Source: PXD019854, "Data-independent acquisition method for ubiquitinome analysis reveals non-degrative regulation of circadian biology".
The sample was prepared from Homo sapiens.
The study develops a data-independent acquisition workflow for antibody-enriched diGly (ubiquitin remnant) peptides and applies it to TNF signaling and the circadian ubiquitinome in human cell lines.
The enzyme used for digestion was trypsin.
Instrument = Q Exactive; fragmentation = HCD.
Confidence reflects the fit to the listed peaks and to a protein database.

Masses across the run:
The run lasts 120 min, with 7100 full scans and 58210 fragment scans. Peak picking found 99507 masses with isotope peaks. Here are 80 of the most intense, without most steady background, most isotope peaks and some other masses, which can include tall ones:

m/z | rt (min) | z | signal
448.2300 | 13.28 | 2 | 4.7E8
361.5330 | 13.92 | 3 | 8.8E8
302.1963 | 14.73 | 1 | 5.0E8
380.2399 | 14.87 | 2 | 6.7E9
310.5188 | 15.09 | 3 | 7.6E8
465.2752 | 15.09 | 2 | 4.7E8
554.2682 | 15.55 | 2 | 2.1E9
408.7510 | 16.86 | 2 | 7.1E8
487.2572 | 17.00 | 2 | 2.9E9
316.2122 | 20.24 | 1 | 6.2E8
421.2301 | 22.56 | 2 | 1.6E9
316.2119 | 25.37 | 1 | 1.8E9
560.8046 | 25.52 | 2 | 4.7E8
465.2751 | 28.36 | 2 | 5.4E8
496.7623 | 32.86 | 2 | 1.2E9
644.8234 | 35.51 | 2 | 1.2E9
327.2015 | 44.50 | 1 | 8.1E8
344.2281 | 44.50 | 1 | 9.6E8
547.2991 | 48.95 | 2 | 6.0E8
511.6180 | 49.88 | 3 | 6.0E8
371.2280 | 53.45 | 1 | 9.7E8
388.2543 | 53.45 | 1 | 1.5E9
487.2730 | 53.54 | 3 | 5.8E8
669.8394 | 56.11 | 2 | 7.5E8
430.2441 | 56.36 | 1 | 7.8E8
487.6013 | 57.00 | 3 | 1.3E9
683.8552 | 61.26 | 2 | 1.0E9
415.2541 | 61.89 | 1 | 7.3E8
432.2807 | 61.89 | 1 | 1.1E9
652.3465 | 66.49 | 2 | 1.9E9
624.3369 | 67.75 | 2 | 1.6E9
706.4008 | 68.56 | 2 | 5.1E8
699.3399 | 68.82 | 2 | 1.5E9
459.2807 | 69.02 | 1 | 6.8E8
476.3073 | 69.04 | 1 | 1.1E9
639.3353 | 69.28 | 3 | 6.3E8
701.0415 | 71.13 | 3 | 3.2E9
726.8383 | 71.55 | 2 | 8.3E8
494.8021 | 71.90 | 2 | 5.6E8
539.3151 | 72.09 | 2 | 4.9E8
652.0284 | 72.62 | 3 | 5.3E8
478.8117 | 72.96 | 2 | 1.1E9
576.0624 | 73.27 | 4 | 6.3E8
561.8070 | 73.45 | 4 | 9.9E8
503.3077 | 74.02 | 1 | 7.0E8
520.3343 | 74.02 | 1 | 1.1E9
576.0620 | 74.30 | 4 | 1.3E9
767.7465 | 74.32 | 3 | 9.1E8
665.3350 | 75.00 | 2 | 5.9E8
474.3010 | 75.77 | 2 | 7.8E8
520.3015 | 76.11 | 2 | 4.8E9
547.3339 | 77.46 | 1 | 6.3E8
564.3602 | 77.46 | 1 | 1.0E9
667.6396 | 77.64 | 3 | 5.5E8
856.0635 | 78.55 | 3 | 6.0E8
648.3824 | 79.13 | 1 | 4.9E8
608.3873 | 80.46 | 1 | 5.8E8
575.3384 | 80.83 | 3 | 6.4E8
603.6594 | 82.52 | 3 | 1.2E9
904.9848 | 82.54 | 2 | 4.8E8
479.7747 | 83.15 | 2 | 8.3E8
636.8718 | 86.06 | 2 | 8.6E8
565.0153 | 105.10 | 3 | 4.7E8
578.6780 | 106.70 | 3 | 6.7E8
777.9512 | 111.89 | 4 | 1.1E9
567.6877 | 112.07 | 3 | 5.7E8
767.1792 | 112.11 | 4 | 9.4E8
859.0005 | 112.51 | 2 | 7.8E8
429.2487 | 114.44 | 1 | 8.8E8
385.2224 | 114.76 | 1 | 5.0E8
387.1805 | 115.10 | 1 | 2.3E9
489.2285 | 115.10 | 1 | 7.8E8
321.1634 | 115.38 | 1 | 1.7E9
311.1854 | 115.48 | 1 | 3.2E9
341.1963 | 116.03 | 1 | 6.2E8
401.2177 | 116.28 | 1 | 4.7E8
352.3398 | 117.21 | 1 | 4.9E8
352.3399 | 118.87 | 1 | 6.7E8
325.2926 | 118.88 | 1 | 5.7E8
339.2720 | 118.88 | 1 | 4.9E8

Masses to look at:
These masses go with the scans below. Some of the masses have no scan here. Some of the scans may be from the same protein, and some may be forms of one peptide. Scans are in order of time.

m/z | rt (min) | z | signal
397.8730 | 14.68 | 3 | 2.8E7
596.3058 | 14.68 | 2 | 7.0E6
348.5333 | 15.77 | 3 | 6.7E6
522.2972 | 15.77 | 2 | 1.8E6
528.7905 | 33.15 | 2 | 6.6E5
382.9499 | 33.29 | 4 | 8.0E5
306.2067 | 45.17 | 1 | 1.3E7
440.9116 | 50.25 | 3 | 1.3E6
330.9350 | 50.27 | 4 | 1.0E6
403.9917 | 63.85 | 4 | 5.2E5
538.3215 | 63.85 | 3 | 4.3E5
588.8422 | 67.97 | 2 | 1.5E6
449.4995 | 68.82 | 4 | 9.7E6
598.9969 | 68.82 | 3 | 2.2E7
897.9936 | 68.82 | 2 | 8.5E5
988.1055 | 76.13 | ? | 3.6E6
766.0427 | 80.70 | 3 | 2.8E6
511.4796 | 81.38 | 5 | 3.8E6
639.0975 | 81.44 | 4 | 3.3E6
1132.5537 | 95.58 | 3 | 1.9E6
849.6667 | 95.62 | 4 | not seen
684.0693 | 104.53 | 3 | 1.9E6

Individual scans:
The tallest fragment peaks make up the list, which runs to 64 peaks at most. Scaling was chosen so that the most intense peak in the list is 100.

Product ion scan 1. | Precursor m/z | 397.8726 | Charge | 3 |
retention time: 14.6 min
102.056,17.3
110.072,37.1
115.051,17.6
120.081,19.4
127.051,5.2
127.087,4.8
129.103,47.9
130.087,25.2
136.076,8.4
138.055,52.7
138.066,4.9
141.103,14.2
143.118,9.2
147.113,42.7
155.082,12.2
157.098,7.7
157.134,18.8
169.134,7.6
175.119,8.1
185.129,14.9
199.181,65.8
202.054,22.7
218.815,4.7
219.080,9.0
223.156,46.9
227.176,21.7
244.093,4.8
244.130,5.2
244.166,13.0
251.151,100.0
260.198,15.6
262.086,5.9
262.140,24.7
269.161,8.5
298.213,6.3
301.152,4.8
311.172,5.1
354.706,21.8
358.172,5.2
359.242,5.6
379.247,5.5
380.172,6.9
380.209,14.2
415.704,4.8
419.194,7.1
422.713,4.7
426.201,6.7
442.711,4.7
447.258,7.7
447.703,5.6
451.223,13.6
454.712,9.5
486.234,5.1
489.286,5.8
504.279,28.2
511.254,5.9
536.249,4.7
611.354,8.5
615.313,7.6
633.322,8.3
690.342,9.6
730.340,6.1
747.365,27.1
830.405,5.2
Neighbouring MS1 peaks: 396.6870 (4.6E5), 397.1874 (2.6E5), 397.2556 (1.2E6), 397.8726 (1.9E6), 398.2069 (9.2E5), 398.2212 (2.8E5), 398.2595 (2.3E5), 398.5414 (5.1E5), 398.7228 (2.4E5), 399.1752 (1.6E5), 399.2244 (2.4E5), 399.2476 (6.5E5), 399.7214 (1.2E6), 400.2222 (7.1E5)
Peptide matches:
1) ILAM[Oxidation]NEK[GG]DK: firm
Labelled peaks: 199.181 a2 | 129.103 y1-H2O | 147.113 y1 | 504.279 y3 | 747.365 y5 | 130.087 y1-NH3 | 262.140 y2 | 227.176 b2 | 102.056 imm. E | 633.322 y4 | 615.313 y4-H2O | 298.213 b3 | 730.340 y5-NH3 | 447.703 y6²⁺ | 830.405 y6-CH4SO | 244.130 y2-H2O | 486.234 int(NEK[GG]) | 415.704 y6-CH4SO²⁺

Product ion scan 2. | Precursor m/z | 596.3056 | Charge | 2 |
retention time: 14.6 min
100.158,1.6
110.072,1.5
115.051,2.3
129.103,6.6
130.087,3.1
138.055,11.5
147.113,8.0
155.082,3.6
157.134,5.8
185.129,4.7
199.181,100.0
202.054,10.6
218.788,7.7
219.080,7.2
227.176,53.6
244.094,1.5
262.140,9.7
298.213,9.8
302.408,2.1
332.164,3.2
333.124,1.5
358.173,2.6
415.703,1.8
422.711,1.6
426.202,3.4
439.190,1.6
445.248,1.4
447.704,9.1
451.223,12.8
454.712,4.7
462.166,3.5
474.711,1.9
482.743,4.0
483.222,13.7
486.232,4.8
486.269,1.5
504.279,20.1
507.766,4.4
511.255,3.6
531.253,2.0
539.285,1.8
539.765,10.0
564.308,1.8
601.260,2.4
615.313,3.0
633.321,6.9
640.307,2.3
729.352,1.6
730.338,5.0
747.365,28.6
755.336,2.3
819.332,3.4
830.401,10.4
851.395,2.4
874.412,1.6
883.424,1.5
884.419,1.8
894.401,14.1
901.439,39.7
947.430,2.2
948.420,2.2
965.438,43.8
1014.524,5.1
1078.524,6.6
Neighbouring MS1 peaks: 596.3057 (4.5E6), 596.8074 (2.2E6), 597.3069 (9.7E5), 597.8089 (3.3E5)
Same neutral mass as scan 1, at another charge and at about the same time. The peaks in common include scan 1's b2, b3, y1, y2, y3, y4, y5 and y6²⁺.
Peptide matches:
1) ILAM[Oxidation]NEK[GG]DK: firm
Labelled peaks: 199.181 a2 | 227.176 b2 | 965.438 y7 | 901.439 y7-CH4SO | 747.365 y5 | 504.279 y3 | 894.401 y6 | 483.222 y7²⁺ | 451.223 y7-CH4SO²⁺ | 830.401 y6-CH4SO | 539.765 y8²⁺ | 298.213 b3 | 262.140 y2 | 447.704 y6²⁺ | 147.113 y1 | 219.080 int(AM[Oxidation]) | 633.321 y4 | 129.103 y1-H2O | 1078.524 y8 | 157.134 int(LA-CO) | 1014.524 y8-CH4SO | 730.338 y5-NH3 | 486.232 int(NEK[GG]) | 185.129 int(LA) | 507.766 y8-CH4SO²⁺ | 462.166 int(AM[Oxidation]NE) | 332.164 int(LAM[Oxidation]) | 130.087 y1-NH3 | 615.313 y4-H2O | 358.173 int(K[GG]D) | 601.260 int(NEK[GG]D) | 947.430 y7-H2O | 948.420 y7-NH3 | 531.253 y8-NH3²⁺ | 474.711 y7-NH3²⁺ | 564.308 p-CH4SO²⁺ | 415.703 y6-CH4SO²⁺ | 439.190 y6-NH3²⁺ | 729.352 y5-H2O | 244.094 int(NE) | 486.269 y3-H2O | 333.124 int(AM[Oxidation]N) | 445.248 b4

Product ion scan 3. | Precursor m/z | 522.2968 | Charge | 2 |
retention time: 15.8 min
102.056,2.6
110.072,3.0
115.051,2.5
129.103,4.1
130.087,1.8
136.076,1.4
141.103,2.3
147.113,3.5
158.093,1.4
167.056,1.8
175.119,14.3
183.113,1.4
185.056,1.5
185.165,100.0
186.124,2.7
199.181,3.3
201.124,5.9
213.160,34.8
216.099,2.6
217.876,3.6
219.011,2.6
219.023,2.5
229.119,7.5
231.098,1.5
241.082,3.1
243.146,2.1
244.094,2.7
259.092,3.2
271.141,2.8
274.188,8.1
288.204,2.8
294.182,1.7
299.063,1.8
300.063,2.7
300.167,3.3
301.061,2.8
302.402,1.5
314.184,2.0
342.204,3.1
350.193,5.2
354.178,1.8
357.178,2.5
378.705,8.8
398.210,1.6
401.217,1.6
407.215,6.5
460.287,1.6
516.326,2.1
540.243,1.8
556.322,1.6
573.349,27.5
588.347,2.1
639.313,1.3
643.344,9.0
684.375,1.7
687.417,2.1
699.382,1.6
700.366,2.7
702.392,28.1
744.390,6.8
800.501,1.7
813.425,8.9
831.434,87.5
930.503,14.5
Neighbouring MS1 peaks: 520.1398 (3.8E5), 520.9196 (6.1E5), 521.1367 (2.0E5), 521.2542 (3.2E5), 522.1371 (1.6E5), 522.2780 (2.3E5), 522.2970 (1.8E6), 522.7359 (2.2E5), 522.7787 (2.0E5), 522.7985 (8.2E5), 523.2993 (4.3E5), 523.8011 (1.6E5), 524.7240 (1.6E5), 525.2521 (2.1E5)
Peptide matches:
1) IVEEGK[GG]VR: firm
Labelled peaks: 185.165 a2 | 831.434 y6 | 213.160 b2 | 702.392 y5 | 573.349 y4 | 930.503 y7 | 175.119 y1 | 813.425 y6-H2O | 274.188 y2 | 229.119 int(VE) | 407.215 y6-H2O²⁺ | 201.124 int(VE-CO) | 300.167 int(GK[GG]) | 259.092 int(EE) | 342.204 b3 | 241.082 int(EE-H2O) | 102.056 imm. E | 516.326 y3 | 684.375 y5-H2O | 556.322 y4-NH3 | 231.098 int(EE-CO) | 158.093 y1-NH3

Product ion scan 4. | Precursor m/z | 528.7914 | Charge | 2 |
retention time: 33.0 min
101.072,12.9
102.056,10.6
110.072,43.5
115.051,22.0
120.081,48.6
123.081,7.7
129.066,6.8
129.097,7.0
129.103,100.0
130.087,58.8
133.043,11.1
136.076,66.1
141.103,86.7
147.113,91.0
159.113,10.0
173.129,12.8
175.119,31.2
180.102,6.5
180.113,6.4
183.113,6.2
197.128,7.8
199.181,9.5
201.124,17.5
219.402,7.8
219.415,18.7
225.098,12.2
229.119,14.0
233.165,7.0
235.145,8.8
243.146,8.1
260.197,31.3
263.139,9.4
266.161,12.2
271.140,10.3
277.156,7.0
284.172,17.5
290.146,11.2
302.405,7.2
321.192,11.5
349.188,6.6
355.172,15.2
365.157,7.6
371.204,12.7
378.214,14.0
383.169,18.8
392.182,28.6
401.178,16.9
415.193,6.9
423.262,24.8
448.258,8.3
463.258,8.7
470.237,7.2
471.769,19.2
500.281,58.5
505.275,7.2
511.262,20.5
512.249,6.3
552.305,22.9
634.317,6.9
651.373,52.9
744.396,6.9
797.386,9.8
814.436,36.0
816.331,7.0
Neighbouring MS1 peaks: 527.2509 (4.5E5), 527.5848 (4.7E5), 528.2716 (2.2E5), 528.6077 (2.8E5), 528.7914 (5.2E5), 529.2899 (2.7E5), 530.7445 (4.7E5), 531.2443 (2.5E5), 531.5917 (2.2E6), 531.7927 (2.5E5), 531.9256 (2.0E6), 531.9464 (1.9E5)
Peptide matches:
1) K[GG]YVEYLK: firm
Labelled peaks: 129.103 y1-H2O | 147.113 y1 | 136.076 imm. Y | 130.087 y1-NH3 | 651.373 y5 | 814.436 y6 | 260.197 y2 | 392.182 int(YVE) | 423.262 y3 | 552.305 y4 | 378.214 a2 | 102.056 imm. E | 797.386 b5 | 505.275 b3 | 634.317 b4

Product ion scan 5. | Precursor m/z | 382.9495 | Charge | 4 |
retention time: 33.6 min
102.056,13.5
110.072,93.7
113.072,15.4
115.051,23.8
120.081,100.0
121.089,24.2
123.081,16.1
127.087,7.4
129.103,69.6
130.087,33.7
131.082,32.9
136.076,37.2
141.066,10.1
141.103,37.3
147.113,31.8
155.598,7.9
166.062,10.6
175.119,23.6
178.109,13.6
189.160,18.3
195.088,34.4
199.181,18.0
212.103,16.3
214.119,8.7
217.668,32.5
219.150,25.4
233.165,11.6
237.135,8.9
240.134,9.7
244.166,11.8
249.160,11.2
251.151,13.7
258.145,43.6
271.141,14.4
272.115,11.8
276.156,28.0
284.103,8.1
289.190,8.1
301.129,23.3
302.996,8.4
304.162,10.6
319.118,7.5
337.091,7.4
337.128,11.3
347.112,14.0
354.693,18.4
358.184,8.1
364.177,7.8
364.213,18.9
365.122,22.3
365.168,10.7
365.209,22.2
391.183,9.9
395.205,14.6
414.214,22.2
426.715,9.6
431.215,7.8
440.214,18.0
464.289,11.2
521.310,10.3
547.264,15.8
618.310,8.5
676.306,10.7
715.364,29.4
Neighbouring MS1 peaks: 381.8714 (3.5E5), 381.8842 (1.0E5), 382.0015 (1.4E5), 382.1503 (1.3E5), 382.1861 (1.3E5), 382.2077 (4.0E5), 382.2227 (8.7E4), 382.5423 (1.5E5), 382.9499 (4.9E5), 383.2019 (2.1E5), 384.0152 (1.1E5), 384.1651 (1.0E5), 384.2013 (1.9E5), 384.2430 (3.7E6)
Peptide matches:
1) SSNNRRVPNGHYK: tentative
Labelled peaks: 110.072 imm. H | 129.103 y1-H2O | 136.076 imm. Y | 130.087 y1-NH3 | 147.113 y1 | 715.364 b6 | 618.310 y5 | 358.184 b6²⁺

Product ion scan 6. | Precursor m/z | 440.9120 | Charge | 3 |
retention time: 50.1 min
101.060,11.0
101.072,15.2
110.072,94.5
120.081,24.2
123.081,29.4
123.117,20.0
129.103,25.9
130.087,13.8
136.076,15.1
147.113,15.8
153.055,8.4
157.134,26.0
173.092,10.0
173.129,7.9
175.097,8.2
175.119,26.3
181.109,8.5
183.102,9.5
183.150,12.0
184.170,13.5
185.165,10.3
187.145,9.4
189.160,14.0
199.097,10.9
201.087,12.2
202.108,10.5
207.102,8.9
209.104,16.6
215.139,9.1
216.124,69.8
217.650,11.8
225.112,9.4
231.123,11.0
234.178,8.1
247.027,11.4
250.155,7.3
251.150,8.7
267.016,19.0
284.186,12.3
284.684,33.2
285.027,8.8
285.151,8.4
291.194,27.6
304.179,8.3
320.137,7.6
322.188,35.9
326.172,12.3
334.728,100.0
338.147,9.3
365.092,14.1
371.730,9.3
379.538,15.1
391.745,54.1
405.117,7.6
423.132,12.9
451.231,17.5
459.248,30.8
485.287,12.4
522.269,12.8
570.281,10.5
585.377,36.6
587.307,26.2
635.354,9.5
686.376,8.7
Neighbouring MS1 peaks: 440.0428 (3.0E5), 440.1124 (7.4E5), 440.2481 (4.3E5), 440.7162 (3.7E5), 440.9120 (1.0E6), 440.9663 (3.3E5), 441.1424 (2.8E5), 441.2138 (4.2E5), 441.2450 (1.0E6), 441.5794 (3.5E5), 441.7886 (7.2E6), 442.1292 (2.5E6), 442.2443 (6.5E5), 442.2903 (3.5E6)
Peptide matches:
1) ALHAELVQHFR: firm
Labelled peaks: 110.072 imm. H | 322.188 b3 | 459.248 y3 | 175.119 y1 | 587.307 y4 | 157.134 a2 | 120.081 imm. F | 451.231 int(LHAE) | 101.072 imm. Q | 379.538 y9³⁺ | 522.269 b5 | 570.281 y4-NH3 | 635.354 b6 | 338.147 int(HAE) | 686.376 y5 | 304.179 b3-H2O | 320.137 int(HAE-H2O)

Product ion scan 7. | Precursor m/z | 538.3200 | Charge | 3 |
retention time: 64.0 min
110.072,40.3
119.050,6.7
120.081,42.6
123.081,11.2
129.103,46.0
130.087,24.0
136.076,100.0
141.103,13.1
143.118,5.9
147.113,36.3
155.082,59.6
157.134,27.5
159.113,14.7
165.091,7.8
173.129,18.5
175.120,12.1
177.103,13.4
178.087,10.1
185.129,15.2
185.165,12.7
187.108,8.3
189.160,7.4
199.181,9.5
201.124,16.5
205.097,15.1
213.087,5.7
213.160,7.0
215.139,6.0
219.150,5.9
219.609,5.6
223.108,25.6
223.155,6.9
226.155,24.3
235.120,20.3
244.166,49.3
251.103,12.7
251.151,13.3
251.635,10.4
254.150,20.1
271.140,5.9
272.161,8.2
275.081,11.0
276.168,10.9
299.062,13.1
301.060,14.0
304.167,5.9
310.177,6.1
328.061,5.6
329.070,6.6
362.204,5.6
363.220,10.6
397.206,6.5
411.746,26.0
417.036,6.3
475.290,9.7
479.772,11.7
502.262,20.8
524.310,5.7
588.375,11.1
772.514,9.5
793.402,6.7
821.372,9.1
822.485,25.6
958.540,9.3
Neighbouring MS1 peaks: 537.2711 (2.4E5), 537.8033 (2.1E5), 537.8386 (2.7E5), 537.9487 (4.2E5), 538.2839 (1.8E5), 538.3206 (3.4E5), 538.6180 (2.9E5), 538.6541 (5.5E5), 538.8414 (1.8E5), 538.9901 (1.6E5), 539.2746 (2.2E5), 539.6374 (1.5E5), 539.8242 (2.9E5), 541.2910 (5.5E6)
Peptide matches:
1) LSK[GG]VLPSHLITYK: good
Labelled peaks: 136.076 imm. Y | 129.103 y1-H2O | 110.072 imm. H | 147.113 y1 | 130.087 y1-NH3 | 173.129 a2 | 201.124 b2 | 479.772 y8²⁺ | 958.540 y8 | 310.177 y2 | 524.310 y4

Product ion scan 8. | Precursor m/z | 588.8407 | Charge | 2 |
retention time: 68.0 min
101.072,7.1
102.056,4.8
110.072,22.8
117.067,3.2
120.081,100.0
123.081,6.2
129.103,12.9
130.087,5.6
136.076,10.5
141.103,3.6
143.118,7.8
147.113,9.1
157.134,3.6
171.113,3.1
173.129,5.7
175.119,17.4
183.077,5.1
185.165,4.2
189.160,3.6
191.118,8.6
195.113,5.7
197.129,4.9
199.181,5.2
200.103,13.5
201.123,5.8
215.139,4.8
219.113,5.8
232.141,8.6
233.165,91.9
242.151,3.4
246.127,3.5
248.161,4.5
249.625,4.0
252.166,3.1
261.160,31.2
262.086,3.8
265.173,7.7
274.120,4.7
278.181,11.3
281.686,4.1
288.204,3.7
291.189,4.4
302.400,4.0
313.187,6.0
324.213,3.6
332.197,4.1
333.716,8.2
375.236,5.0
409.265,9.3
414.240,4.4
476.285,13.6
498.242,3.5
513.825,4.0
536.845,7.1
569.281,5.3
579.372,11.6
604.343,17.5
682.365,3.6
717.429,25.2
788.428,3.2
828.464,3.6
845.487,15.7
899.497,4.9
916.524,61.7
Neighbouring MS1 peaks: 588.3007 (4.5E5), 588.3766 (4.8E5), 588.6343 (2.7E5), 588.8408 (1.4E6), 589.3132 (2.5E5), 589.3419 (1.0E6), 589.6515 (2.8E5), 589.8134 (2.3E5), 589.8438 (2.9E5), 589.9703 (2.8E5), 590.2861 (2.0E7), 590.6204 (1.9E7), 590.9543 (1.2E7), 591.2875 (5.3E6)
Peptide matches:
1) FIAQLQTSIR: firm
Labelled peaks: 120.081 imm. F | 233.165 a2 | 916.524 y8 | 261.160 b2 | 717.429 y6 | 604.343 y5 | 175.119 y1 | 845.487 y7 | 476.285 y4 | 200.103 int(AQ) | 101.072 imm. Q | 313.187 int(IAQ) | 201.123 int(SI) | 173.129 int(SI-CO) | 375.236 y3 | 899.497 y8-NH3 | 414.240 y7-H2O²⁺ | 332.197 b3 | 288.204 y2 | 828.464 y7-NH3 | 242.151 int(QL)

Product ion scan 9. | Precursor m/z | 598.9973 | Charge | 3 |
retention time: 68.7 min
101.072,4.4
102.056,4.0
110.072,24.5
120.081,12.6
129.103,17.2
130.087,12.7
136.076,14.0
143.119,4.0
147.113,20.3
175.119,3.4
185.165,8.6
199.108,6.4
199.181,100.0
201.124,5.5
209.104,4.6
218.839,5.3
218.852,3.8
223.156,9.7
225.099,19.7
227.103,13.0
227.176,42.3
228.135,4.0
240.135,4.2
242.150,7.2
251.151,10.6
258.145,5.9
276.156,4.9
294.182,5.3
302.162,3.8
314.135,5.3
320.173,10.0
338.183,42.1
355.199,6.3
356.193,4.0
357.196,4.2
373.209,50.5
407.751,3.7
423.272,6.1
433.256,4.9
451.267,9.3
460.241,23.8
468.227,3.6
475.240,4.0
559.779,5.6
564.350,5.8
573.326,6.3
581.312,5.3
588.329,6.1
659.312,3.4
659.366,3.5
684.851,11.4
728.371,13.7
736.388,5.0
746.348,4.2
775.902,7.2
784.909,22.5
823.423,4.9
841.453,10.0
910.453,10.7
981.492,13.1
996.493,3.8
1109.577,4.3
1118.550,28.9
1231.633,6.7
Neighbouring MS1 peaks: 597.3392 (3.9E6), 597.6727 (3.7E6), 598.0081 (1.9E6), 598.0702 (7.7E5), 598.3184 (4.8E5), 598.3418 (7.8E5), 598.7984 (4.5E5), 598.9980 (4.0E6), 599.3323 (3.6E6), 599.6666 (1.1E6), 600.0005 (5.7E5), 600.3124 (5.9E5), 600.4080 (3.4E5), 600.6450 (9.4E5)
Peptide matches:
1) LLLSHIHASSYISPEK: firm
Labelled peaks: 199.181 a2 | 373.209 y3 | 227.176 b2 | 338.183 int(LSH) | 1118.550 y10 | 110.072 imm. H | 460.241 y4 | 784.909 y14²⁺ | 147.113 y1 | 225.099 int(SH) | 129.103 y1-H2O | 136.076 imm. Y | 728.371 y13²⁺ | 981.492 y9 | 227.103 int(PE) | 130.087 y1-NH3 | 684.851 y12²⁺ | 910.453 y8 | 251.151 int(HI) | 841.453 y15²⁺ | 320.173 int(LSH-H2O) | 223.156 int(HI-CO) | 451.267 int(LLSH) | 775.902 y14-H2O²⁺ | 1231.633 y11 | 199.108 int(PE-CO) | 573.326 y5 | 355.199 y3-H2O | 258.145 y2-H2O | 564.350 b5 | 559.779 y10²⁺ | 201.124 int(LS) | 314.135 int(SPE) | 736.388 y6 | 823.423 y7 | 276.156 y2 | 209.104 int(HA) | 475.240 int(SHIH) | 102.056 imm. E | 407.751 b7²⁺ | 659.366 b12-H2O²⁺

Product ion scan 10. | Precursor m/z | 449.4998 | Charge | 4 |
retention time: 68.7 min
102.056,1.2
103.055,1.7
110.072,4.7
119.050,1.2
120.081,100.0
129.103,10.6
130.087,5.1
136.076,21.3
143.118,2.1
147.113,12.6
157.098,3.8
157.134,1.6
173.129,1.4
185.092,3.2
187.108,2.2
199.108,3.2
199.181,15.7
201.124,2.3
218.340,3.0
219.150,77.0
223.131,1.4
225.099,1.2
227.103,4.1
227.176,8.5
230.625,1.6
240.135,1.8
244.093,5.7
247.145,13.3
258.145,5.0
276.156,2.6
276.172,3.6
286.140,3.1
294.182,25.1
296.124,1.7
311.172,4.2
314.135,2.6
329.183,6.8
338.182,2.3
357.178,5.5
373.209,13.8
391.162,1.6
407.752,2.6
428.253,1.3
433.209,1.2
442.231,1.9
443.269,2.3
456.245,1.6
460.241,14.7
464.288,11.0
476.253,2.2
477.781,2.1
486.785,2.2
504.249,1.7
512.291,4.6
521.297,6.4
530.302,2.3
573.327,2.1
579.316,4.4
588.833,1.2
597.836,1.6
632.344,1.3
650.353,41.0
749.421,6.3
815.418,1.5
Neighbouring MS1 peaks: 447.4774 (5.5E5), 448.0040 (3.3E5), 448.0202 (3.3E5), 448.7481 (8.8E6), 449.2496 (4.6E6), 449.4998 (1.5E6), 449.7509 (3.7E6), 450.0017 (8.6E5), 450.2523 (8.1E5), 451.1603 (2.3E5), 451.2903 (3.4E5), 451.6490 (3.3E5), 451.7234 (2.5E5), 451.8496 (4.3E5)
Same neutral mass as scan 9, at another charge and at about the same time. Recurring here: that scan's b2, b7²⁺, y1, y2, y3, y4 and y5.
Peptide matches:
1) LLLSHIHASSYISPEK: firm
Labelled peaks: 136.076 imm. Y | 199.181 a2 | 460.241 y4 | 373.209 y3 | 147.113 y1 | 129.103 y1-H2O | 227.176 b2 | 521.297 b10-H2O²⁺ | 130.087 y1-NH3 | 258.145 y2-H2O | 110.072 imm. H | 276.156 y2 | 314.135 int(SPE) | 407.752 b7²⁺ | 338.182 int(LSH) | 443.269 b8²⁺ | 530.302 b10²⁺ | 486.785 b9²⁺ | 187.108 y3²⁺ | 477.781 b9-H2O²⁺ | 573.327 y5 | 442.231 y4-H2O | 296.124 int(SPE-H2O) | 230.625 y4²⁺ | 102.056 imm. E

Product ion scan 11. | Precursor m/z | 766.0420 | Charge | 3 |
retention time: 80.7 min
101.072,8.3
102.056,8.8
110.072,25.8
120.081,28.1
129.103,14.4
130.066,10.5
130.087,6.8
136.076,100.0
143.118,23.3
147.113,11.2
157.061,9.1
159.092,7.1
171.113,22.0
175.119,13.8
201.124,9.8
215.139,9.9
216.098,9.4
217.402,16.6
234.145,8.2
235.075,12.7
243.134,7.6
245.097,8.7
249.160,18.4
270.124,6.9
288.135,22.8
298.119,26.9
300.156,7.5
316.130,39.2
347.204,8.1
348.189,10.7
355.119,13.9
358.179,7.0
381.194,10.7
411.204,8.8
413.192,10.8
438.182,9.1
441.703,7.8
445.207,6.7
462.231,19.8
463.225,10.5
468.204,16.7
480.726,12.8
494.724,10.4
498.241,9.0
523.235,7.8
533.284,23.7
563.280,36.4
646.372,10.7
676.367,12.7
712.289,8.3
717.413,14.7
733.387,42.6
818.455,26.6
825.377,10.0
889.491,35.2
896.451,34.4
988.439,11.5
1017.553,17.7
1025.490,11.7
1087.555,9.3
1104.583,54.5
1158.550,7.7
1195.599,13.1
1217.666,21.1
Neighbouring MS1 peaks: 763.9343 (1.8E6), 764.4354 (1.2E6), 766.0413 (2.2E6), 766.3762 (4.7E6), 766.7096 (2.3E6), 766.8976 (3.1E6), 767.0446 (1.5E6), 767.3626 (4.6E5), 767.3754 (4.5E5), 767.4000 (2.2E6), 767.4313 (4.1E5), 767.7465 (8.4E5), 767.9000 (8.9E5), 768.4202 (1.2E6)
Peptide matches:
1) GC[Carbamidomethyl]HLPM[Oxidation]LYIGLEYGLTNNSK: firm
Labelled peaks: 136.076 imm. Y | 733.387 y7 | 563.280 y5 | 896.451 y8 | 110.072 imm. H | 462.231 y4 | 468.204 b4 | 129.103 y1-H2O | 355.119 b3 | 1195.599 y11 | 676.367 y6 | 1025.490 y9 | 988.439 b8 | 147.113 y1 | 413.192 b7²⁺ | 348.189 y3 | 494.724 b8²⁺ | 825.377 b7 | 102.056 imm. E | 712.289 b6 | 234.145 y2 | 1158.550 b10 | 300.156 int(GLE) | 358.179 int(LPM[Oxidation]) | 130.087 y1-NH3 | 445.207 y4-NH3

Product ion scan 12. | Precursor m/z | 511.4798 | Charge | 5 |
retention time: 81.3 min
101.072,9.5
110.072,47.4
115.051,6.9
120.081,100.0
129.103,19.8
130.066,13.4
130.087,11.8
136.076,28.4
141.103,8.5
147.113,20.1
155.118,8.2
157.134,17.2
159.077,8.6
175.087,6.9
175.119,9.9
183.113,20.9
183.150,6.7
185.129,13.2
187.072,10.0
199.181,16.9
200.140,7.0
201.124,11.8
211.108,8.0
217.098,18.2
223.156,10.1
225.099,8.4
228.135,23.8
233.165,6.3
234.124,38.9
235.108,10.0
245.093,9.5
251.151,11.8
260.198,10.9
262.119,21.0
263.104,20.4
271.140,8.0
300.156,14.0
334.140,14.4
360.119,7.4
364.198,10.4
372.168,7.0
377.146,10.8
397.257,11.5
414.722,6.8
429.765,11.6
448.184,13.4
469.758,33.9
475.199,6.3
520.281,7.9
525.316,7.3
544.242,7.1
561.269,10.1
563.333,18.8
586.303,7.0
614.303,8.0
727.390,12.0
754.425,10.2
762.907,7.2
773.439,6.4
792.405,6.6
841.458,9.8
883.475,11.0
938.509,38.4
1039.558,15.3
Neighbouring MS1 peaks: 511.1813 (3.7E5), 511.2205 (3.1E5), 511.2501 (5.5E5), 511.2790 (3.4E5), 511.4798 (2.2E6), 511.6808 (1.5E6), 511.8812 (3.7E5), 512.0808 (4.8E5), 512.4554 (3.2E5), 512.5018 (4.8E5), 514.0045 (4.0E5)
Peptide matches:
1) INFDALLK[GG]FSHITPSTQQHLK selected as M+1: firm
Labelled peaks: 120.081 imm. F | 110.072 imm. H | 234.124 int(NF-CO) | 938.509 y8 | 469.758 y8²⁺ | 228.135 b2 | 262.119 int(NF) | 263.104 int(FD) | 147.113 y1 | 129.103 y1-H2O | 217.098 int(FS-H2O) | 157.134 int(AL-CO) | 1039.558 y9 | 334.140 int(FDA) | 300.156 int(DAL) | 448.184 int(NFDA) | 185.129 int(AL) | 130.087 y1-NH3 | 251.151 int(HI) | 397.257 y3 | 883.475 y14²⁺ | 260.198 y2 | 377.146 int(NFD) | 754.425 y6 | 561.269 b5 | 223.156 int(HI-CO) | 187.072 int(DA) | 235.108 int(FS) | 841.458 y7 | 101.072 imm. Q | 159.077 int(DA-CO) | 225.099 int(SH) | 614.303 int(K[GG]FSH) | 211.108 b2-NH3 | 520.281 y9²⁺ | 525.316 y4 | 544.242 b5-NH3 | 372.168 int(FSH) | 200.140 a2

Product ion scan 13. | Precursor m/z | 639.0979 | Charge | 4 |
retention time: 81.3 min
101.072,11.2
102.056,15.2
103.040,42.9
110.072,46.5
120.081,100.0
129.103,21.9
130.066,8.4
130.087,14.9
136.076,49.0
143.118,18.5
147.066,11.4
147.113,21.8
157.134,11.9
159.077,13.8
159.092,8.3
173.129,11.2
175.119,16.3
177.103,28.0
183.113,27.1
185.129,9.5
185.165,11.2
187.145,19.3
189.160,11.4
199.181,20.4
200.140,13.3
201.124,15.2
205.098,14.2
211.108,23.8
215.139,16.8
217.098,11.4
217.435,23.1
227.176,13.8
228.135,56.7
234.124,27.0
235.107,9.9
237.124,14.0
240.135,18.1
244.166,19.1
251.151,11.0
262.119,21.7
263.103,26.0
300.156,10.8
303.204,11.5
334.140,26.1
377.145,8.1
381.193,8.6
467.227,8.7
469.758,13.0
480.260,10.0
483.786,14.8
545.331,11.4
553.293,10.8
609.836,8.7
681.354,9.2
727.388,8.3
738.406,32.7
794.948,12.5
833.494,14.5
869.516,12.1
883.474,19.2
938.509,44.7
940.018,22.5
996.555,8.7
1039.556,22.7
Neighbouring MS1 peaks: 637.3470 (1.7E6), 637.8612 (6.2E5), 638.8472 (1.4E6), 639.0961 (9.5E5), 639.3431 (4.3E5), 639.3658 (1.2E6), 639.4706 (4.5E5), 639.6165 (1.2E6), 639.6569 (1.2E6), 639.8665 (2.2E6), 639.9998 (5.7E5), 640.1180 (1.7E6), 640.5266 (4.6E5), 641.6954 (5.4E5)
Peptide matches:
1) INFDALLK[GG]FSHITPSTQQHLK selected as M+1: good
Labelled peaks: 120.081 imm. F | 228.135 b2 | 110.072 imm. H | 938.509 y8 | 334.140 int(FDA) | 211.108 b2-NH3 | 1039.556 y9 | 940.018 y15²⁺ | 129.103 y1-H2O | 147.113 y1 | 883.474 y14²⁺ | 130.087 y1-NH3 | 200.140 a2 | 469.758 y8²⁺ | 101.072 imm. Q | 300.156 int(DAL) | 996.555 y16²⁺ | 377.145 int(NFD)

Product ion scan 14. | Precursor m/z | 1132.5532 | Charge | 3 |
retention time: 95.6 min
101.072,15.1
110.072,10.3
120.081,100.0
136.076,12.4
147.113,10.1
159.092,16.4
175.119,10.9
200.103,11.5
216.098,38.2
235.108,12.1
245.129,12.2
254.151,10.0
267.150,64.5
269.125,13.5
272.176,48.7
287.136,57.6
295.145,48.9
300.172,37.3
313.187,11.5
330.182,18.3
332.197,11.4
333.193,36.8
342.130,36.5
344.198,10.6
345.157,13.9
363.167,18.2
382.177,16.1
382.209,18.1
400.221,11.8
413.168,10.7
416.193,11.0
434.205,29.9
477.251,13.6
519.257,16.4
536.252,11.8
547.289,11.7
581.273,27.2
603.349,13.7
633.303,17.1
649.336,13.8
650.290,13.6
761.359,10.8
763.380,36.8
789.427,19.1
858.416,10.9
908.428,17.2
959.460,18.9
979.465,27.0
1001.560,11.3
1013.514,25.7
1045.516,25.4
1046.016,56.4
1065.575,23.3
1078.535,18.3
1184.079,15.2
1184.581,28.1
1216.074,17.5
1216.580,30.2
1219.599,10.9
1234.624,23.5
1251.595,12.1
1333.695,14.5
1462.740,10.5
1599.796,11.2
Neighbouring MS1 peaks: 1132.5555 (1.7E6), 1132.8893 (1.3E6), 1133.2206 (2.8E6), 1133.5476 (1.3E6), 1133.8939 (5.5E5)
Peptide matches:
1) FFSQALSIAPEDPFVM[Oxidation]HEVGVVAFQNGEWK: firm
Labelled peaks: 120.081 imm. F | 267.150 a2 | 287.136 int(SQA) | 1046.016 y18²⁺ 13C | 295.145 b2 | 216.098 int(SQ) | 333.193 y2 | 763.380 b7-H2O | 342.130 int(PED) | 1216.580 y21²⁺ 13C | 434.205 int(FSQA) | 1184.581 y21-CH4SO²⁺ 13C | 581.273 b5 | 979.465 y8 | 1013.514 y18-CH4SO²⁺ | 1045.516 y18²⁺ | 1234.624 y11 | 1078.535 y9 | 363.167 int(FSQ) | 1216.074 y21²⁺ | 908.428 y7 | 633.303 y5 | 519.257 y4 | 159.092 imm. W | 382.177 b3 | 1184.079 y21-CH4SO²⁺ | 101.072 imm. Q | 1333.695 y12 | 345.157 int(FSQ-H2O) | 269.125 int(SQA-H2O) | 245.129 int(PF) | 235.108 int(FS) | 1251.595 y22²⁺ | 400.221 int(SQAL) | 200.103 int(QA) | 313.187 int(QAL) | 1599.796 y14 | 1219.599 y22-CH4SO²⁺ | 761.359 y6 | 413.168 int(APED) | 344.198 int(PFV) | 1462.740 y13 | 110.072 imm. H | 147.113 y1

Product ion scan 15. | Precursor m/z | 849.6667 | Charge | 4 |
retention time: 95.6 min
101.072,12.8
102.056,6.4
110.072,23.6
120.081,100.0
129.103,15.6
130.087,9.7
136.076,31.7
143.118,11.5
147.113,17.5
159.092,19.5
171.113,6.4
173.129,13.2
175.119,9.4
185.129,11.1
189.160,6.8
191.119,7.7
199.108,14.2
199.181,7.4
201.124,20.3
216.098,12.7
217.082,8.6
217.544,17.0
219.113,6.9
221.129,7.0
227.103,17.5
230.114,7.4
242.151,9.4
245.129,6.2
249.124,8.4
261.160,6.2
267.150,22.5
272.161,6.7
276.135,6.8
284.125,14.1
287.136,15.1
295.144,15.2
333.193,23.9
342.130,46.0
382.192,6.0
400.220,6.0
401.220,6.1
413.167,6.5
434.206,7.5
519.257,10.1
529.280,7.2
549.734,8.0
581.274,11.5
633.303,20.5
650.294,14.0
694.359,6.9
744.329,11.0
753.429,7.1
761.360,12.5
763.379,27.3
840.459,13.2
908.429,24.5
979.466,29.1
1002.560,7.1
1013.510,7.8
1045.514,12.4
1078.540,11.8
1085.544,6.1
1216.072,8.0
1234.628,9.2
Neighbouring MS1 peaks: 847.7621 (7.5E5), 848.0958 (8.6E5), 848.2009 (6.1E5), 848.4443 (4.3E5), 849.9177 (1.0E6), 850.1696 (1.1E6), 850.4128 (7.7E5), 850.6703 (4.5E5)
Same neutral mass as scan 14, in a different charge state and at about the same time. Recurring here: that scan's y5, y6, y7, y8, y9, y11, y18²⁺ and y21²⁺.
Peptide matches:
1) FFSQALSIAPEDPFVM[Oxidation]HEVGVVAFQNGEWK: good
Labelled peaks: 120.081 imm. F | 342.130 int(PED) | 979.466 y8 | 763.379 b7-H2O | 908.429 y7 | 333.193 y2 | 110.072 imm. H | 267.150 a2 | 633.303 y5 | 201.124 int(LS) | 159.092 imm. W | 227.103 int(PE) | 147.113 y1 | 129.103 y1-H2O | 295.144 b2 | 287.136 int(SQA) | 199.108 int(PE-CO) | 173.129 int(LS-CO) | 101.072 imm. Q | 216.098 int(SQ) | 761.360 y6 | 1045.514 y18²⁺ | 1078.540 y9 | 581.274 b5 | 143.118 int(VA-CO) | 185.129 int(AL) | 744.329 y6-NH3 | 519.257 y4 | 130.087 y1-NH3 | 1234.628 y11 | 1216.072 y21²⁺ | 1013.510 y18-CH4SO²⁺ | 191.119 int(AF-CO) | 434.206 int(FSQA) | 694.359 b6 | 219.113 int(AF) | 276.135 int(FQ) | 272.161 int(ALS) | 413.167 int(APED) | 102.056 imm. E | 171.113 int(VA) | 245.129 int(PF) | 400.220 int(SQAL)

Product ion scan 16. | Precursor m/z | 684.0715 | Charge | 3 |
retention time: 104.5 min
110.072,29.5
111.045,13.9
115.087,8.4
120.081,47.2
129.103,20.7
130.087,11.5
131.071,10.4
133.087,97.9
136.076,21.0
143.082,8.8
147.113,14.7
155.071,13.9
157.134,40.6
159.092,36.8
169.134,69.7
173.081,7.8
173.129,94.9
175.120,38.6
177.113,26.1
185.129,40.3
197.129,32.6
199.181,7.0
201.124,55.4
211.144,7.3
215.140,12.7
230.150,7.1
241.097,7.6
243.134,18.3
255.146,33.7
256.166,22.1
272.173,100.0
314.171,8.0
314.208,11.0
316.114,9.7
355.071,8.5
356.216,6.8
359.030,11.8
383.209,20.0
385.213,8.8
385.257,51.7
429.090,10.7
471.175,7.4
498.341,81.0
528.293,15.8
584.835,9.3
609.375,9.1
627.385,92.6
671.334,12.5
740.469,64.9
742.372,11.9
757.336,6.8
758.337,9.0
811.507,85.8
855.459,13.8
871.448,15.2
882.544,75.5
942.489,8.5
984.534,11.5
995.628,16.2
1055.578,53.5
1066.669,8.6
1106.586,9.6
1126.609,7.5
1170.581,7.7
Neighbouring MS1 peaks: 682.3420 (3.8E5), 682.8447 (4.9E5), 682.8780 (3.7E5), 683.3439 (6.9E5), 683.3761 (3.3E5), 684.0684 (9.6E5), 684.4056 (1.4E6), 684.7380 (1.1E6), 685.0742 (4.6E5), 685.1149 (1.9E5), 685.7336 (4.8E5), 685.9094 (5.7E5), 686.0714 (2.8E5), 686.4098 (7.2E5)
Peptide matches:
1) SLLK[GG]DEALAIAALELLPR: firm
Labelled peaks: 272.173 y2 | 173.129 a2 | 627.385 y5 | 811.507 y7 | 498.341 y4 | 882.544 y8 | 740.469 y6 | 201.124 b2 | 1055.578 b9 | 385.257 y3 | 157.134 int(AL-CO) | 185.129 int(AL) | 175.120 y1 | 255.146 y2-NH3 | 256.166 int(ALA) | 243.134 int(LE) | 995.628 y9 | 528.293 b9²⁺ | 871.448 b7 | 215.140 int(LE-CO) | 984.534 b8 | 314.208 b3 | 316.114 int(DEA) | 584.835 b10²⁺ | 609.375 y5-H2O | 143.082 int(AA) | 1066.669 y10 | 115.087 int(AA-CO) | 314.171 int(EAL) | 211.144 int(LP)

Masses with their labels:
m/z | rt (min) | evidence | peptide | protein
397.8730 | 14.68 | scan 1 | ILAM[Oxidation]NEK[GG]DK | TMBIM6
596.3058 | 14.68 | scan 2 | ILAM[Oxidation]NEK[GG]DK | TMBIM6
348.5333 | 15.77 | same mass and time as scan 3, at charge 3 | IVEEGK[GG]VR | PMF1
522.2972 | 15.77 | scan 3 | IVEEGK[GG]VR | PMF1
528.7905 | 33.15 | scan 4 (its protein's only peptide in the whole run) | K[GG]YVEYLK | BAZ1A (rests on one peptide)
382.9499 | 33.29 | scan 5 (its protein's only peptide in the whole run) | SSNNRRVPNGHYK (only a guess) | LMOD2, if the peptide is right (rests on one peptide)
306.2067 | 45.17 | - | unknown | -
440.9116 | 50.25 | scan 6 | ALHAELVQHFR | SOWAHC
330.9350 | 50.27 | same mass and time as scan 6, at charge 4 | ALHAELVQHFR | SOWAHC
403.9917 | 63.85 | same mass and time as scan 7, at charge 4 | LSK[GG]VLPSHLITYK | SOWAHC
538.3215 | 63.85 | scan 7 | LSK[GG]VLPSHLITYK | SOWAHC
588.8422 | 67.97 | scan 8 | FIAQLQTSIR | PMF1
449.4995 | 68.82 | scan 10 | LLLSHIHASSYISPEK | PRAME
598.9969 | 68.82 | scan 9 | LLLSHIHASSYISPEK | PRAME
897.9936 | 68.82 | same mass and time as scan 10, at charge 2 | LLLSHIHASSYISPEK | PRAME
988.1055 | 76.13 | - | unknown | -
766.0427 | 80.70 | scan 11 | GC[Carbamidomethyl]HLPM[Oxidation]LYIGLEYGLTNNSK | CDC16
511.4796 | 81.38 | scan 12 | INFDALLK[GG]FSHITPSTQQHLK selected as M+1 | TMBIM6
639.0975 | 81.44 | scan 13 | INFDALLK[GG]FSHITPSTQQHLK selected as M+1 | TMBIM6
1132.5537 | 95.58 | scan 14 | FFSQALSIAPEDPFVM[Oxidation]HEVGVVAFQNGEWK | CDC16
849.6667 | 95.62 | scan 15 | FFSQALSIAPEDPFVM[Oxidation]HEVGVVAFQNGEWK | CDC16
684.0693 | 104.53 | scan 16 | SLLK[GG]DEALAIAALELLPR | PRAME

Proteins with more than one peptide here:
- Scans 1, 2, 12 and 13: 2 peptides of Bax inhibitor 1 (TMBIM6, P55061). These scans cover residues 8-28 and 224-232 of its 237 residues.
- Scans 3 and 8: 2 peptides of Polyamine-modulated factor 1 (PMF1, Q6P1K2). These scans cover residues 80-89 and 111-118 of its 205 residues.
- Scans 6 and 7: 2 peptides of Ankyrin repeat domain-containing protein SOWAHC (SOWAHC, Q53LP3). These scans cover residues 29-39 and 415-427 of its 525 residues.
- Scans 9, 10 and 16: 2 peptides of Melanoma antigen preferentially expressed in tumors (PRAME, P78395). These scans cover residues 33-50 and 265-280 of its 509 residues.
- Scans 11, 14 and 15: 2 peptides of Cell division cycle protein 16 homolog (CDC16, Q13042). These scans cover residues 366-385 and 390-419 of its 620 residues.